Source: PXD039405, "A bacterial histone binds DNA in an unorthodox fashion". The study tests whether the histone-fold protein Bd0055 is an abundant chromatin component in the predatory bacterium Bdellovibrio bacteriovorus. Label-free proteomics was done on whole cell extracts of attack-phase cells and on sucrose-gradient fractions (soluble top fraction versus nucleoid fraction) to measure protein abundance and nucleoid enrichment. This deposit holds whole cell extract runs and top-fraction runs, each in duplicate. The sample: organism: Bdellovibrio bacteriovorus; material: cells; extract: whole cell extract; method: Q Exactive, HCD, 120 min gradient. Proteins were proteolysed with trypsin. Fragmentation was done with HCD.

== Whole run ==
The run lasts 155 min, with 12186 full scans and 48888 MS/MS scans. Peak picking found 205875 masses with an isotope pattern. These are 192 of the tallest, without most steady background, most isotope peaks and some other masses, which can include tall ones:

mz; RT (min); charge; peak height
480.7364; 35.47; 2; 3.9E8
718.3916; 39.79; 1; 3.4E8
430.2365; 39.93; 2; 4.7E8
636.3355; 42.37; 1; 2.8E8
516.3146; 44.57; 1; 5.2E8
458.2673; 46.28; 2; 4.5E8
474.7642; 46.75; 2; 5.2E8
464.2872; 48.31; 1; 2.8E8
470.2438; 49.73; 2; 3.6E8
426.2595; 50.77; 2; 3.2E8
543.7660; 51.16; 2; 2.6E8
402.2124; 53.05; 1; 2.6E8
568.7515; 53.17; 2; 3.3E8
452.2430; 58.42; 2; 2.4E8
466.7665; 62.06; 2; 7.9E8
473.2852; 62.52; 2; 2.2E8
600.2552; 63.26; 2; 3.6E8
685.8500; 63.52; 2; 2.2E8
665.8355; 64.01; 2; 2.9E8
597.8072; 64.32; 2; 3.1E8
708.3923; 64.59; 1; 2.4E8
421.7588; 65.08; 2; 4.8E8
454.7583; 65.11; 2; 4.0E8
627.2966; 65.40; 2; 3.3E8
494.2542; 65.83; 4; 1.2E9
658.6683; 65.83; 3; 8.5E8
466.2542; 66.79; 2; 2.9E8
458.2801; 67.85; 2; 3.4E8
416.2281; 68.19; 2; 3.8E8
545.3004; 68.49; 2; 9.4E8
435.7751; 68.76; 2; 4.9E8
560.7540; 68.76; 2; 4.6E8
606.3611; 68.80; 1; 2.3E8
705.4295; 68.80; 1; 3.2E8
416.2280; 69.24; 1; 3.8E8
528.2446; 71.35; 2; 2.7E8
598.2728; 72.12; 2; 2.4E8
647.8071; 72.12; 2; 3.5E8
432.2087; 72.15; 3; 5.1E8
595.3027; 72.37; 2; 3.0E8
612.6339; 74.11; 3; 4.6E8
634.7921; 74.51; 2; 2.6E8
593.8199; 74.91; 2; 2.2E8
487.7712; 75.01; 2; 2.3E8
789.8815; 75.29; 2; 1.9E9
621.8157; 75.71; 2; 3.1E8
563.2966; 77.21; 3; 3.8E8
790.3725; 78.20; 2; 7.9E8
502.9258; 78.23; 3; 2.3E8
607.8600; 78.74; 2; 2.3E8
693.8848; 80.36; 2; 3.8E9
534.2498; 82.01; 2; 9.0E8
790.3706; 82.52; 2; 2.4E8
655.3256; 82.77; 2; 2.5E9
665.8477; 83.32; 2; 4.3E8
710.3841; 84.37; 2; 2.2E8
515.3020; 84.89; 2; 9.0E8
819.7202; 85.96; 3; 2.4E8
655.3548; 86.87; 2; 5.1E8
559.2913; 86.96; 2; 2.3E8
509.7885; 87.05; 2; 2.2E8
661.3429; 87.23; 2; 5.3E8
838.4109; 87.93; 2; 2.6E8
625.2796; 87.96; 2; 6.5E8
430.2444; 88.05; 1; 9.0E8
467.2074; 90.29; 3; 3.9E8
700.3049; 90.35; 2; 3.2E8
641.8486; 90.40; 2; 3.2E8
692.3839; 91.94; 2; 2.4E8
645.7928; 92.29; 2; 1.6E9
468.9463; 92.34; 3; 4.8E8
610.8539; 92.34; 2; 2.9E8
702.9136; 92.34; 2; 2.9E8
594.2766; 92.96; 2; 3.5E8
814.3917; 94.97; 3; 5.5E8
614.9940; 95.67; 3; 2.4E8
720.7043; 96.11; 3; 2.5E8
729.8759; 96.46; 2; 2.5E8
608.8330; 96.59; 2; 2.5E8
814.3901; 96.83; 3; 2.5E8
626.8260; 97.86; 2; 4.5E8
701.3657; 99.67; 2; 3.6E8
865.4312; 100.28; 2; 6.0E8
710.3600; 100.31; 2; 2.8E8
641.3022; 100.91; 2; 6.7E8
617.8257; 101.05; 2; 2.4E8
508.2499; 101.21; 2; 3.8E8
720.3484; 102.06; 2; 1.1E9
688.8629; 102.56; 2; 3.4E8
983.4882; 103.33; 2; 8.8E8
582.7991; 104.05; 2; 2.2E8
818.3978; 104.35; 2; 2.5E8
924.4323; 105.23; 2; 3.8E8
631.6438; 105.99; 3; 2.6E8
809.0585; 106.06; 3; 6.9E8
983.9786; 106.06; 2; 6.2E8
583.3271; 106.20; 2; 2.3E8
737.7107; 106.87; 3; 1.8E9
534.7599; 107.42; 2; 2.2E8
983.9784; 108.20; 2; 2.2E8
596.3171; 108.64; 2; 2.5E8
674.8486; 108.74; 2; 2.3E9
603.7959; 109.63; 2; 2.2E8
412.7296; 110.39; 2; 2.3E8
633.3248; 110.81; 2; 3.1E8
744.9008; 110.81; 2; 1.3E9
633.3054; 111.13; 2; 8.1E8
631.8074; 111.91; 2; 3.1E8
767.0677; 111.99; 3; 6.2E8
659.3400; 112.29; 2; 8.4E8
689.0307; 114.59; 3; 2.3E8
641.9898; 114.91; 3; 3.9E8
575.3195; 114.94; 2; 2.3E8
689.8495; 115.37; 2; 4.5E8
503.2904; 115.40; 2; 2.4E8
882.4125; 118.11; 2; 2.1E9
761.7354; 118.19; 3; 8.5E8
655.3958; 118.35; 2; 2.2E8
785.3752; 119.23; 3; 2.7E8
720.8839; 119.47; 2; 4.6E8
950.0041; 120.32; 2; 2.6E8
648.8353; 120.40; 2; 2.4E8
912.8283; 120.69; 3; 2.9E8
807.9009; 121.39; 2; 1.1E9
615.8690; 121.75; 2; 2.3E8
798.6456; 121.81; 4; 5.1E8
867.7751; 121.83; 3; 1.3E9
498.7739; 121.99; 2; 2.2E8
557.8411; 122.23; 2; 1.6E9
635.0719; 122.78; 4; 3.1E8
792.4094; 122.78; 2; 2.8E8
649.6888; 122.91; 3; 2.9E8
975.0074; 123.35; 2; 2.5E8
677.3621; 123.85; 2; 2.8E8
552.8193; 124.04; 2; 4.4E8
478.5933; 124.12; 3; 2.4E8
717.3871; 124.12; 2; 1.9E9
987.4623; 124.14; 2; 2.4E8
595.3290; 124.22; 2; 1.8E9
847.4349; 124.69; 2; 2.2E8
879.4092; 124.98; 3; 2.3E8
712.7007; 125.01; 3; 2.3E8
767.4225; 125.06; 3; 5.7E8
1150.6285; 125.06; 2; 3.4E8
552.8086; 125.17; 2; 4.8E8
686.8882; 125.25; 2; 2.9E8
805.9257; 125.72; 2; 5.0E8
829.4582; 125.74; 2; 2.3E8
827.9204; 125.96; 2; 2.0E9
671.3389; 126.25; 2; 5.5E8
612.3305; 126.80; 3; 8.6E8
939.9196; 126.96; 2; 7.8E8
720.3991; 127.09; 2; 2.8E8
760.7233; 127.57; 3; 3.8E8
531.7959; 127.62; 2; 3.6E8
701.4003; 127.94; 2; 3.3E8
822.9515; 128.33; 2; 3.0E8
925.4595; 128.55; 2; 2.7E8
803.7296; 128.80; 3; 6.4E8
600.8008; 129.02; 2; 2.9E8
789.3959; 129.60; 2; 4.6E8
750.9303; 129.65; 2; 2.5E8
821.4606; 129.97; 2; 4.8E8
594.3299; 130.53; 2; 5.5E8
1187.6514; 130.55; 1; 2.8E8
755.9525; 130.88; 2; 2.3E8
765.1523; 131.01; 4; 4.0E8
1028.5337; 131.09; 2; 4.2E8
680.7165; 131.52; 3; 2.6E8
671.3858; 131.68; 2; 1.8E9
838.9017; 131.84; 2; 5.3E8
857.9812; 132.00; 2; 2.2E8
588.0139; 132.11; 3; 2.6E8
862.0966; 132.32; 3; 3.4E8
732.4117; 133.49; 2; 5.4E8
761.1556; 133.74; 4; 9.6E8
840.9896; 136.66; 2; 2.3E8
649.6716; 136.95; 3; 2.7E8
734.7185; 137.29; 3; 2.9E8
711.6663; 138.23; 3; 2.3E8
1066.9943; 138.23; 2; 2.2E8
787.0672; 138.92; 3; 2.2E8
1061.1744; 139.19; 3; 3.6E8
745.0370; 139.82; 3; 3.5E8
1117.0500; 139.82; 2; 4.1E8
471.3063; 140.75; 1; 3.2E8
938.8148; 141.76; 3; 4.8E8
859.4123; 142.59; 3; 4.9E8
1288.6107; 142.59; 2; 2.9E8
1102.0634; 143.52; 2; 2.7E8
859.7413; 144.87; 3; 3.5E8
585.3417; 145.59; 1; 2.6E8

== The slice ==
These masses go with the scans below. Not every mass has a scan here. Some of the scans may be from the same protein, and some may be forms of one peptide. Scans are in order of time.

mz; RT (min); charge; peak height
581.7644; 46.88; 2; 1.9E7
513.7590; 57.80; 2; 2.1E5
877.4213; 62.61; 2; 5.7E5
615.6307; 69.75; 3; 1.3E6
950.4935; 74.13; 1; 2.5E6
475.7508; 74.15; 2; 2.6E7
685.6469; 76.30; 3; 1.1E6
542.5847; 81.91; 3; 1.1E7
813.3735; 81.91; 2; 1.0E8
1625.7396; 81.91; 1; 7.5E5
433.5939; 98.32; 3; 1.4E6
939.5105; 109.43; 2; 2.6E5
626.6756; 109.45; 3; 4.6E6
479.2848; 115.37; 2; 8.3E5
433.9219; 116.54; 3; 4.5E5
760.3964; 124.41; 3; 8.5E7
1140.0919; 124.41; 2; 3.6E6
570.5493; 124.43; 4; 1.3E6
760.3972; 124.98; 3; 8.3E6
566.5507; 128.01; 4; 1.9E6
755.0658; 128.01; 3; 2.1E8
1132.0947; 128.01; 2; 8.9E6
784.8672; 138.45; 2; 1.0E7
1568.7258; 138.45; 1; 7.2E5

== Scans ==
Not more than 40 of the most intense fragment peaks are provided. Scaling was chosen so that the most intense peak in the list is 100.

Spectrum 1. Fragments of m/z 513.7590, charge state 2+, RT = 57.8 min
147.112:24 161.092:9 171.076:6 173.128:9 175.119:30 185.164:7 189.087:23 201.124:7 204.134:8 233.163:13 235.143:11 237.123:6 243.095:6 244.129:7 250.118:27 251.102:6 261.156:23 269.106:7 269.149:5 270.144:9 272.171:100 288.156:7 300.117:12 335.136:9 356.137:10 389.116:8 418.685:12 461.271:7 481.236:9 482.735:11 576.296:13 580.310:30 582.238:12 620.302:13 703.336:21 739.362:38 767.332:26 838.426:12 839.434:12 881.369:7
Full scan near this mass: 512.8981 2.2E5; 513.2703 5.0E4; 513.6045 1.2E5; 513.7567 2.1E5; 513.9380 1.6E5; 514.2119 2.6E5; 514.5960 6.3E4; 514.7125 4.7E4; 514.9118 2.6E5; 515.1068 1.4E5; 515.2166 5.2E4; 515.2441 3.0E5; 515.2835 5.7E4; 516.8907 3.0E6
Suggested sequence: STVYDSINK (high)
Fragment annotation:
y_6	739.362
y_1	147.112
b_2	189.087
y_2	261.156
y_5	576.296
y_7 13C	839.434
y_7	838.426
a_2	161.092
b_3-H2O	270.144
y_4	461.271
y_2-NH3	244.129
b_3	288.156
b_2-H2O	171.076

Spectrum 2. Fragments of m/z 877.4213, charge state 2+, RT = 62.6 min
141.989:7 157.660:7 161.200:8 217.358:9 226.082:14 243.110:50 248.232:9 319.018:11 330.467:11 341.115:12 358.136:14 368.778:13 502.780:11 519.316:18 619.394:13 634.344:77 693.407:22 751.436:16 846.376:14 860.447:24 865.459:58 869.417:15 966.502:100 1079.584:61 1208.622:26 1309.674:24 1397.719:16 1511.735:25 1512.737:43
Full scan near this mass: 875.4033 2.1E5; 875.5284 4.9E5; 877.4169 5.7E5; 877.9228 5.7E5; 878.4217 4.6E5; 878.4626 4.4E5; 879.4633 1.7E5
Suggested sequence: NQDSTELTGDINYRK (high)
Fragment annotation:
y_8	966.502
y_9	1079.584
y_7	865.459
b_2	243.110
y_13 13C	1512.737
y_10	1208.622
y_13	1511.735
y_11	1309.674
y_5	693.407
b_2-NH3	226.082
b_3	358.136

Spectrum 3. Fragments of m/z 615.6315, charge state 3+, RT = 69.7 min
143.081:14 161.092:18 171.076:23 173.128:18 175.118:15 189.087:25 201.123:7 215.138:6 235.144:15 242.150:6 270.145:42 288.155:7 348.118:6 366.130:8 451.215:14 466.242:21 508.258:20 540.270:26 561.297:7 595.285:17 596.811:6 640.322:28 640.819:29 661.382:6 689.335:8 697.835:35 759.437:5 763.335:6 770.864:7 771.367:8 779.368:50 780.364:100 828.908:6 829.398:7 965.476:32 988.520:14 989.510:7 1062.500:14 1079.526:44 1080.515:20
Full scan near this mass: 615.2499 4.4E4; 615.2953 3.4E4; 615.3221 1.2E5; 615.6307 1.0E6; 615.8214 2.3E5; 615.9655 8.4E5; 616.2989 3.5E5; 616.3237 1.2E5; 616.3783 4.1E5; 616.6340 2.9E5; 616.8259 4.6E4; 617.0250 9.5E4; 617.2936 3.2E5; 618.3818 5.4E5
Compared with scan 1, this peptide measures about 818.37 Da heavier. The peaks in common include scan 1's b_2 and b_3. Moved by the same mass: scan 1's y_1 to 965.476 (y_8 here), y_2 to 1079.526 (y_9 here).
Suggested sequence: STVYDSINK[Carbamidomethyl]GQEGSFR (medium)
Fragment annotation:
y_7	780.364
y_13++	779.368
y_9	1079.526
b_3-H2O	270.145
y_12++	697.835
y_8	965.476
y_11++ 13C	640.819
y_11++	640.322
y_9++	540.270
b_2	189.087
b_2-H2O	171.076
y_4	466.242
TV-CO internal	173.128
a_2	161.092
y_5	595.285
y_1	175.118
b_4	451.215
y_9-NH3	1062.500
YDS internal	366.130
y_13-NH3++ 13C	771.367
y_12-NH3++	689.335
TV internal	201.123
b_3	288.155
y_13-NH3++	770.864
YDS-H2O internal	348.118
y_14++	828.908
y_10++	596.811
y_7-NH3	763.335

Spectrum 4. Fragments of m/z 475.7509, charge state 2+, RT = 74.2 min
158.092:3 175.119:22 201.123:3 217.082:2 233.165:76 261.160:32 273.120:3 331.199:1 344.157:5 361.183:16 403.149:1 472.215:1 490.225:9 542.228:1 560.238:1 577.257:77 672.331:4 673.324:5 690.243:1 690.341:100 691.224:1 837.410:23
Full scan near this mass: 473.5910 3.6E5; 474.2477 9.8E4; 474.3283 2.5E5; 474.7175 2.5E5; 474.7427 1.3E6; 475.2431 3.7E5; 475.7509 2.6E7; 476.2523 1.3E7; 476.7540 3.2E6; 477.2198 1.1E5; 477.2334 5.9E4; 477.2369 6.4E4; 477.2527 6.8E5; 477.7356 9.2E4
Suggested sequence: LFISEADR (high)
Fragment annotation:
y_6	690.341
y_5	577.257
a_2	233.165
b_2	261.160
y_7	837.410
y_1	175.119
y_3	361.183
y_4	490.225
y_3-NH3	344.157
y_6-H2O	672.331
y_2-NH3	273.120
y_1-NH3	158.092
IS internal	201.123
SE internal	217.082
y_4-H2O	472.215
SEAD internal	403.149

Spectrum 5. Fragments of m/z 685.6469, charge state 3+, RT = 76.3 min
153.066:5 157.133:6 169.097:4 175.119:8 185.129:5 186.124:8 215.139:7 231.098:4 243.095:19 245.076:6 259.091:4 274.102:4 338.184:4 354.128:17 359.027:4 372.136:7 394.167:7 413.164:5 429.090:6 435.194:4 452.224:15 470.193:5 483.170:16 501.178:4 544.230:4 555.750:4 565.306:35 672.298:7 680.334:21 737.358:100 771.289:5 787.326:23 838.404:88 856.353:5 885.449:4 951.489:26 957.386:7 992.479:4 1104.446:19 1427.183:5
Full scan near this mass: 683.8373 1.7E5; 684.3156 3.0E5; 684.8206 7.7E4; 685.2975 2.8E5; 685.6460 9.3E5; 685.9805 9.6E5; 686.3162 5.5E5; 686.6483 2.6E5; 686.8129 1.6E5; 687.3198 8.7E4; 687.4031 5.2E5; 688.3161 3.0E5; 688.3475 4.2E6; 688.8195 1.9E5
Suggested sequence: DEK[Carbamidomethyl]NQDSTELTGDINYR (medium)
Fragment annotation:
y_6	737.358
y_7	838.404
y_4	565.306
y_8	951.489
b_6	787.326
y_5	680.334
b_9	1104.446
y_3	452.224
y_1	175.119
LT internal	215.139
b_5	672.298
b_8-H2O	957.386
b_6++	394.167
b_2	245.076
b_7-H2O	856.353
b_3-NH3	413.164
b_4	544.230
TE internal	231.098
y_3-NH3	435.194
y_2	338.184
TGD internal	274.102

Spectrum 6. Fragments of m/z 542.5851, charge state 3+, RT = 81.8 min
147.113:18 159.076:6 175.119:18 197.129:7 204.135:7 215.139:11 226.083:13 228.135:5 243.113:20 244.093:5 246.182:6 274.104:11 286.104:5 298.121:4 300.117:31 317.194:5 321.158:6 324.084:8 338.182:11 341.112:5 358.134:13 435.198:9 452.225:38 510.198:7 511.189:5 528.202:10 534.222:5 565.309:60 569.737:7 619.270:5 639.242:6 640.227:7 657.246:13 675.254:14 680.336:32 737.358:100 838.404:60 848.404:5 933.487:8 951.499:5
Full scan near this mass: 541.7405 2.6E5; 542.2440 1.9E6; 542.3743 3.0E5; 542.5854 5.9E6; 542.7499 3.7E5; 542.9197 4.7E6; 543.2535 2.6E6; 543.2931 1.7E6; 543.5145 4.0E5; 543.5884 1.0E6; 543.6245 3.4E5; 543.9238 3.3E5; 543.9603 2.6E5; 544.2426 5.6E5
Against scan 2, the neutral mass is about 128.09 Da lighter. The peaks in common include that scan's b_3. Shifted by that mass: that scan's y_5 to 565.309 (y_4 here), y_7 to 737.358 (y_6 here), y_8 to 838.404 (y_7 here).
Suggested sequence: NQDSTELTGDINYR (high)
Fragment annotation:
y_6	737.358
y_4	565.309
y_7	838.404
y_3	452.225
y_5	680.336
y_1	175.119
b_6	675.254
b_3	358.134
b_2-NH3	226.083
b_6-H2O	657.246
LT internal	215.139
TGD internal	274.104
y_2	338.182
b_5-H2O	528.202
y_3-NH3	435.198
y_8-H2O	933.487
LT-H2O internal	197.129
TG internal	159.076
y_2-NH3	321.158
b_3-NH3	341.112
QD internal	244.093
IN internal	228.135

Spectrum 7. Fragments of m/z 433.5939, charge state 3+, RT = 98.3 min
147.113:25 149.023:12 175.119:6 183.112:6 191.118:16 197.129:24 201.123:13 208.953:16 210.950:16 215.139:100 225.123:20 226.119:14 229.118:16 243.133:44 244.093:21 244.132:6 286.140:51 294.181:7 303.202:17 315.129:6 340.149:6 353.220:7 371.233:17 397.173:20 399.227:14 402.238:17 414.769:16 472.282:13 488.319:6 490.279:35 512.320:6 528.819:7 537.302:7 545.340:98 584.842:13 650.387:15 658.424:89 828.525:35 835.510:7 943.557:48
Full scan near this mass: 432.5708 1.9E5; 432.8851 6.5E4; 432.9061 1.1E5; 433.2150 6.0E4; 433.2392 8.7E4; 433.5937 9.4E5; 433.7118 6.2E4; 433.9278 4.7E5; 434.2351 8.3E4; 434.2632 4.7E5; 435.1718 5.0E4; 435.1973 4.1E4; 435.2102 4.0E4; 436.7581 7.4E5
Suggested sequence: LELDGILGK[Carbamidomethyl]GVK (very low); or LELDGLLGK[Carbamidomethyl]GVK (very low)
Fragment annotation for the leading candidate:
a_2	215.139
y_5	545.340
y_6	658.424
LDG internal	286.140
y_9	943.557
b_2	243.133
y_8	828.525
b_9-NH3++	490.279
y_1	147.113
b_2-H2O	225.123
y_3	303.202
y_8++	414.769
LD internal	229.118
LDGI internal	399.227
y_9++	472.282
LD-CO internal	201.123
y_10++	528.819
y_4	488.319

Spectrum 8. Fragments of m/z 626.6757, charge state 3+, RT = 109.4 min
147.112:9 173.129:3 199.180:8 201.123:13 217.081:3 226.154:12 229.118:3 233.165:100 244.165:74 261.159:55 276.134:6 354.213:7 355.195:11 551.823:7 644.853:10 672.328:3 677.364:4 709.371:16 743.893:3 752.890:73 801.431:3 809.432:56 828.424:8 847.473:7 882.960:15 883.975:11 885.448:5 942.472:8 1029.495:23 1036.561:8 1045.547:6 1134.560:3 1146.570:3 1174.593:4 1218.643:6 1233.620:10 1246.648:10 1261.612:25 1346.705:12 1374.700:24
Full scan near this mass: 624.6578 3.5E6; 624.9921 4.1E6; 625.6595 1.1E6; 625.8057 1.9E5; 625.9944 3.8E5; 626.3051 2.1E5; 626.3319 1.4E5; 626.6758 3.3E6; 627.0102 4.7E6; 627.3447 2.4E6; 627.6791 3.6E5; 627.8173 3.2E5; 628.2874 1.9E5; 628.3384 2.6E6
Suggested sequence: LFISEADRVGIGTFQPK (high)
Fragment annotation:
a_2	233.165
y_2	244.165
y_14++	752.890
y_15++	809.432
b_2	261.159
y_13++	709.371
y_16++	882.960
IS internal	201.123
y_2-H2O	226.154
y_3-NH3	355.195
y_12++	644.853
y_1	147.112
y_8	847.473
y_10++	551.823
y_3-H2O	354.213
FQ internal	276.134
y_6	677.364
SE internal	217.081
y_14-H2O++	743.893
IS-CO internal	173.129

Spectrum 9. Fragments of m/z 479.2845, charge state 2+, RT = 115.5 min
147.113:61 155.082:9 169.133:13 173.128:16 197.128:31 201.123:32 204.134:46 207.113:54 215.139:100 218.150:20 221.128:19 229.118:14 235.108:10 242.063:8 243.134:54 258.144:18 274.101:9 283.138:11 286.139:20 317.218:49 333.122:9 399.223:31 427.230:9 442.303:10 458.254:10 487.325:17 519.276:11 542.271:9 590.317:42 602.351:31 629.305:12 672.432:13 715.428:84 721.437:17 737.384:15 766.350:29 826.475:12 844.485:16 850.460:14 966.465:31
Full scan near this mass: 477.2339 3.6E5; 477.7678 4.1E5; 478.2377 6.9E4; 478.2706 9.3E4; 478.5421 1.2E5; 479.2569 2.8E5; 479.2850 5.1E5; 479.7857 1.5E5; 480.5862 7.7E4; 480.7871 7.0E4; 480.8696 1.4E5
Suggested sequence: LELDGILGK (low); or LELDGLLGK (low)
Fragment annotation for the leading candidate:
a_2	215.139
y_7	715.428
y_1	147.113
b_2	243.134
y_3	317.218
y_2	204.134
LD-CO internal	201.123
y_6	602.351
LDGI internal	399.223
LDG internal	286.139
y_5	487.325
y_8	844.485
LD internal	229.118
y_8-H2O	826.475

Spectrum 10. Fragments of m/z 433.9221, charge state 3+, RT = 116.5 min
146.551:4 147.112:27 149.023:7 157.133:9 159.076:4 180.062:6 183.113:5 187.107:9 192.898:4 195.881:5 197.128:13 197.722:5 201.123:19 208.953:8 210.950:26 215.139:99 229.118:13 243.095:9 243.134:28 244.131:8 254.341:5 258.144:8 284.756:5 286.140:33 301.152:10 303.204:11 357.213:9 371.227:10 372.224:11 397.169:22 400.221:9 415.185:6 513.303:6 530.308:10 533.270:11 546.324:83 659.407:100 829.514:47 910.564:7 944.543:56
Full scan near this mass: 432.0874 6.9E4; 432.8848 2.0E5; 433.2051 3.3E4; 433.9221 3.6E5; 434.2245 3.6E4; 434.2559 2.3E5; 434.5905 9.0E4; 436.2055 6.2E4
Suggested sequence: LELDGILGK[Carboxymethyl]GVK (very low); or LELDGLLGK[Carboxymethyl]GVK (very low)
Fragment annotation for the leading candidate:
y_6	659.407
a_2	215.139
y_5	546.324
y_9	944.543
y_8	829.514
LDG internal	286.140
b_2	243.134
y_1	147.112
LD-CO internal	201.123
LD internal	229.118
y_3	303.204
GK[Carboxymethyl]G internal	301.152
GK[Carboxymethyl]GV internal	400.221
LGK[Carboxymethyl] internal	357.213
GK[Carboxymethyl] internal	244.131
ELDG internal	415.185

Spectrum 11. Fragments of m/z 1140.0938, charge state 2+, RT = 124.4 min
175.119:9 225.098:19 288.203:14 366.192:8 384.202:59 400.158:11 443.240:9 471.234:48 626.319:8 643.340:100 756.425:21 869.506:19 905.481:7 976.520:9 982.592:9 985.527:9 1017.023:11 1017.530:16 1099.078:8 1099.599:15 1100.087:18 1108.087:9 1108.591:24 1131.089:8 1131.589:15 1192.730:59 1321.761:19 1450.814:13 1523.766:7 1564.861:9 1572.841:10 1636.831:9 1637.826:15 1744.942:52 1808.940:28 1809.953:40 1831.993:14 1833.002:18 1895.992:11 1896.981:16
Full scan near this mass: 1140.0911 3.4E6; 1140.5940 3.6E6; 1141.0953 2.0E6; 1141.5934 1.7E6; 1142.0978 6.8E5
Suggested sequence: VFHSPM[Oxidation]NEEPLLLIPEELR (high)
Fragment annotation:
y_5	643.340
b_3	384.202
y_10	1192.730
y_15-CH4SO	1744.942
b_4	471.234
y_15 13C	1809.953
y_15	1808.940
y_6	756.425
y_7	869.506
HS internal	225.098
y_11	1321.761
y_16 13C	1896.981
y_17++ 13C	1017.530
precursor-H2O++ 13C	1131.589
b_14 13C	1637.826
y_2	288.203
y_12	1450.814
y_16	1895.992
y_17++	1017.023
b_14-CH4SO	1572.841
y_8	982.592
precursor-CH4SO++	1108.087
b_14	1636.831
y_1	175.119
a_4	443.240
y_13	1564.861
precursor-H2O++	1131.089
b_3-H2O	366.192
y_5-NH3	626.319
b_13	1523.766

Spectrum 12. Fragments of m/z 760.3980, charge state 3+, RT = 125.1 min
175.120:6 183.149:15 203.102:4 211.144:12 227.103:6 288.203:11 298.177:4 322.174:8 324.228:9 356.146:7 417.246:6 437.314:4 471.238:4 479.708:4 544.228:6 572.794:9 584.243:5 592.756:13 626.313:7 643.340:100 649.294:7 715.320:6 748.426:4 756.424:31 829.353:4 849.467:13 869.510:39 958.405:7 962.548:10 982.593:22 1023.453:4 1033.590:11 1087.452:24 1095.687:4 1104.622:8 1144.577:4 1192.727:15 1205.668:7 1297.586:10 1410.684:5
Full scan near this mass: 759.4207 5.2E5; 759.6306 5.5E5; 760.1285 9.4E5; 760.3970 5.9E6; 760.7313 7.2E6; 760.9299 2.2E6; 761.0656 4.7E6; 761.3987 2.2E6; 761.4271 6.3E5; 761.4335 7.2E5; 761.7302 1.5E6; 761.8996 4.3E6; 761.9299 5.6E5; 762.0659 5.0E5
The same neutral mass as scan 11, in a different charge state. Recurring here: scan 11's b_4, y_1, y_2, y_5, y_6, y_7, y_8 and y_10.
Suggested sequence: VFHSPM[Oxidation]NEEPLLLIPEELR (high)
Fragment annotation:
y_5	643.340
y_7	869.510
y_6	756.424
b_9	1087.452
y_8	982.593
PL-CO internal	183.149
y_10	1192.727
b_10++	592.756
PL internal	211.144
y_2	288.203
b_11	1297.586
PLL internal	324.228
y_5++	322.174
y_5-NH3	626.313
b_11++	649.294
b_8	958.405
EEP internal	356.146
b_9++	544.228
EP internal	227.103
y_1	175.120
y_3	417.246
b_6	715.320
b_12	1410.684
b_10-NH3++	584.243
b_8++	479.708
PLLL internal	437.314
b_4	471.238
y_9	1095.687
b_9-CH4SO	1023.453

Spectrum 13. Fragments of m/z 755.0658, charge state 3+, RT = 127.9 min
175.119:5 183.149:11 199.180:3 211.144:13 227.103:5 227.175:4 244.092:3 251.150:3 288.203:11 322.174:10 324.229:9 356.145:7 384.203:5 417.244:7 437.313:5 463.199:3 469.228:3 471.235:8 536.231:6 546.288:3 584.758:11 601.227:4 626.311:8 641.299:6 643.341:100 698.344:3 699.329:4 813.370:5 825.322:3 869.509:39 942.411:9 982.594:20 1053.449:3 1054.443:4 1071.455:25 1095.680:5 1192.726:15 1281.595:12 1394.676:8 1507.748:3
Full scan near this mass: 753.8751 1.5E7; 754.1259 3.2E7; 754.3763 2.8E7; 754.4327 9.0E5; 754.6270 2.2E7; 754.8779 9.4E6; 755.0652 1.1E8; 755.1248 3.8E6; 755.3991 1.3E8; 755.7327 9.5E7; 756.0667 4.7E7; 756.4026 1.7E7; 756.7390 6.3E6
Compared with scan 12, the neutral mass is about 16.00 Da lighter. Shared peaks include that scan's y_2, y_3, y_5, y_5++, y_7, y_8, y_9 and y_10. Moved by the same mass, divided by the ion's charge: scan 12's b_6 to 699.329, b_8 to 942.411, b_9 to 1071.455, b_9++ to 536.231, b_10++ to 584.758.
Suggested sequence: VFHSPMNEEPLLLIPEELR (high)
Fragment annotation:
y_5	643.341
y_7	869.509
b_9	1071.455
y_8	982.594
y_10	1192.726
PL internal	211.144
b_11	1281.595
b_10++	584.758
PL-CO internal	183.149
y_2	288.203
y_5++	322.174
PLL internal	324.229
b_8	942.411
b_12	1394.676
b_4	471.235
y_5-NH3	626.311
EEP internal	356.145
y_3	417.244
b_11++	641.299
b_9++	536.231
y_1	175.119
PLLL internal	437.313
y_9	1095.680
b_3	384.203
b_7	813.370
EP internal	227.103
LL internal	227.175
PMNEE internal	601.227
b_6	699.329
b_8-NH3++	463.199
y_4	546.288
NE internal	244.092
b_13	1507.748
LL-CO internal	199.180
EEPL internal	469.228
b_9-H2O	1053.449

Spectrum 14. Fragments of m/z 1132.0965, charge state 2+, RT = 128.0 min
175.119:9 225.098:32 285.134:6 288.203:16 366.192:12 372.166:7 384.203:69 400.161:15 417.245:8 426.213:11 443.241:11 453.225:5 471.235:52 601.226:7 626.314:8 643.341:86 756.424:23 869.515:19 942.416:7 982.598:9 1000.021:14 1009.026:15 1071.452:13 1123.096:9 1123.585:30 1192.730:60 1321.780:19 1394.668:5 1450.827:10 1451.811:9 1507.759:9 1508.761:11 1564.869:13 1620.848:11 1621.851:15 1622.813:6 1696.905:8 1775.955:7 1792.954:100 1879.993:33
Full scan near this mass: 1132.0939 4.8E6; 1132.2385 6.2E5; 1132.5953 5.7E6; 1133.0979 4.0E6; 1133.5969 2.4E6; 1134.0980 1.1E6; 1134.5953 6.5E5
Same neutral mass as scan 13, at another charge and at about the same time. Recurring here: that scan's b_13, y_1, y_2, y_3, y_5, y_7, y_8 and y_10.
Suggested sequence: VFHSPMNEEPLLLIPEELR (high)
Fragment annotation:
y_15	1792.954
y_5	643.341
b_3	384.203
y_10	1192.730
b_4	471.235
y_16	1879.993
HS internal	225.098
precursor-NH3++	1123.585
y_6	756.424
y_7	869.515
y_11	1321.780
y_2	288.203
b_14 13C	1621.851
y_17++	1009.026
y_17-H2O++	1000.021
b_9	1071.452
y_13	1564.869
b_3-H2O	366.192
a_4	443.241
b_14	1620.848
b_13 13C	1508.761
y_12	1450.827
y_8	982.598
precursor-H2O++	1123.096
b_13	1507.759
y_1	175.119
y_5-NH3	626.314
y_3	417.245
PMNEE internal	601.226
b_8	942.416
FHS internal	372.166
FH internal	285.134
b_12	1394.668
b_4-H2O	453.225

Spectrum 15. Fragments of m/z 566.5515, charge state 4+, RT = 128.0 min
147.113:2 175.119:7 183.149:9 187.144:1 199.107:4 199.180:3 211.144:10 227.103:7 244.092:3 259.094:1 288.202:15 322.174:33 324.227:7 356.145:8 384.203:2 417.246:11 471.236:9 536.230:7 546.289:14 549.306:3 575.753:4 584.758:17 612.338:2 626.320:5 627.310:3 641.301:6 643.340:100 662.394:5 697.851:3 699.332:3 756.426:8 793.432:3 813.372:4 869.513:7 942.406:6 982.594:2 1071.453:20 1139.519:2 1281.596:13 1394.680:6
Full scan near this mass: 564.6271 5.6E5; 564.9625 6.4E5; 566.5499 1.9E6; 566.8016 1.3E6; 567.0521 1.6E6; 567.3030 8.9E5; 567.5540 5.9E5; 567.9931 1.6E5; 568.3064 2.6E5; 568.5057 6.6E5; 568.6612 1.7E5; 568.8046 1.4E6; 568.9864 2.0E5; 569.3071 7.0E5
Same neutral mass as scan 13, at another charge and at about the same time. Recurring here: scan 13's y_1, y_2, y_3, y_4, y_5, y_5++, y_7 and y_8.
Suggested sequence: VFHSPMNEEPLLLIPEELR (high)
Fragment annotation:
y_5	643.340
y_5++	322.174
b_9	1071.453
b_10++	584.758
y_2	288.202
y_4	546.289
b_11	1281.596
y_3	417.246
PL internal	211.144
PL-CO internal	183.149
b_4	471.236
y_6	756.426
EEP internal	356.145
y_7	869.513
b_9++	536.230
y_1	175.119
PLL internal	324.227
EP internal	227.103
b_12	1394.680
b_11++	641.301
b_8	942.406
y_5-NH3	626.320
b_7	813.372
EP-CO internal	199.107
b_10-H2O++	575.753
NE internal	244.092
b_6	699.332
b_3	384.203
y_8	982.594
EE internal	259.094

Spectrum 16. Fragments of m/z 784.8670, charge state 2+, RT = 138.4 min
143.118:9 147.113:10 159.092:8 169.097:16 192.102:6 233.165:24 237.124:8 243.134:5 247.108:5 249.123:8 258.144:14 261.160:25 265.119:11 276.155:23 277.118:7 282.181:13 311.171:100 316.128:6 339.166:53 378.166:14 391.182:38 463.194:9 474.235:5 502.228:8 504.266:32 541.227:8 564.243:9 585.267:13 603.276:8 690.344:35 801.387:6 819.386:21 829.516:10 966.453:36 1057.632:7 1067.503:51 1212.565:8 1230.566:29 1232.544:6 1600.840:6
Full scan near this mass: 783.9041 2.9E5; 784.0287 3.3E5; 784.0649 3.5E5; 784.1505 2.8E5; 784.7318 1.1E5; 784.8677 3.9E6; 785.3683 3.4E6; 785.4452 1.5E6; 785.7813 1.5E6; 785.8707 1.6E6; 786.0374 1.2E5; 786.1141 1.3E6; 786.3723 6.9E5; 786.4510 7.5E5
Suggested sequence: [Gln->pyro-Glu]-QGAVYTFEWIDEK (high)
Fragment annotation:
a_4	311.171
b_4	339.166
y_8	1067.503
y_3	391.182
y_7	966.453
y_5	690.344
y_4	504.266
y_9	1230.566
y_2	276.155
y_6	819.386
y_2-H2O	258.144
TFE internal	378.166
b_6-H2O	585.267
YT internal	265.119
y_1	147.113
FEW internal	463.194
TFEW internal	564.243
b_6	603.276
y_9-H2O	1212.565
b_5	502.228
imm. W	159.092
YT-CO internal	237.124
YTFE internal	541.227
TF internal	249.123
FE internal	277.118
EW internal	316.128
a_5	474.235
YT-H2O internal	247.108

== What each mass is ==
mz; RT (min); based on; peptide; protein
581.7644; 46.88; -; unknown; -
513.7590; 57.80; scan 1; STVYDSINK; prkA
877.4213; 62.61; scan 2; NQDSTELTGDINYRK; prkA
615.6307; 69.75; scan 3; STVYDSINK[Carbamidomethyl]GQEGSFR (uncertain); prkA, if the peptide is right
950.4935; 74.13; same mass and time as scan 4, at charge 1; LFISEADR; prkA
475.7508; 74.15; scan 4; LFISEADR; prkA
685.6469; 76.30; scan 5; DEK[Carbamidomethyl]NQDSTELTGDINYR (uncertain); prkA, if the peptide is right
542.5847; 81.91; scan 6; NQDSTELTGDINYR; prkA
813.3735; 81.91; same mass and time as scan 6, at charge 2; NQDSTELTGDINYR; prkA
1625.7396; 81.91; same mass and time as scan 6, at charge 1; NQDSTELTGDINYR; prkA
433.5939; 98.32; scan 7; LELDGILGK[Carbamidomethyl]GVK (only a guess); prkA, if the peptide is right
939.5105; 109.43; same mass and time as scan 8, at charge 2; LFISEADRVGIGTFQPK; prkA
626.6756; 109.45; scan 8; LFISEADRVGIGTFQPK; prkA
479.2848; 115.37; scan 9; LELDGILGK (I or L uncertain); prkA
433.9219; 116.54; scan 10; LELDGILGK[Carboxymethyl]GVK (only a guess); prkA, if the peptide is right
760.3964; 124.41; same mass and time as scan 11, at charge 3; VFHSPM[Oxidation]NEEPLLLIPEELR; prkA
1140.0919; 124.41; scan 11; VFHSPM[Oxidation]NEEPLLLIPEELR; prkA
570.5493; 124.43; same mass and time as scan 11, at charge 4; VFHSPM[Oxidation]NEEPLLLIPEELR; prkA
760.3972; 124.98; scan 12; VFHSPM[Oxidation]NEEPLLLIPEELR; prkA
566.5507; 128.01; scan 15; VFHSPMNEEPLLLIPEELR; prkA
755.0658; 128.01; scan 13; VFHSPMNEEPLLLIPEELR; prkA
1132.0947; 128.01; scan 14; VFHSPMNEEPLLLIPEELR; prkA
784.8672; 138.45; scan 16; [Gln->pyro-Glu]-QGAVYTFEWIDEK; prkA
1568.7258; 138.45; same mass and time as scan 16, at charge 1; [Gln->pyro-Glu]-QGAVYTFEWIDEK; prkA

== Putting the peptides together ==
- Scans 1, 2, 4, 6, 8, 9, 11, 12, 13, 14, 15 and 16: 8 peptides of Serine protein kinase (prkA, Q6MR70). These scans cover residues 143-164, 168-195, 240-256 and 260-274 of its 691 residues. Scans 3, 5, 7 and 10 may belong here too.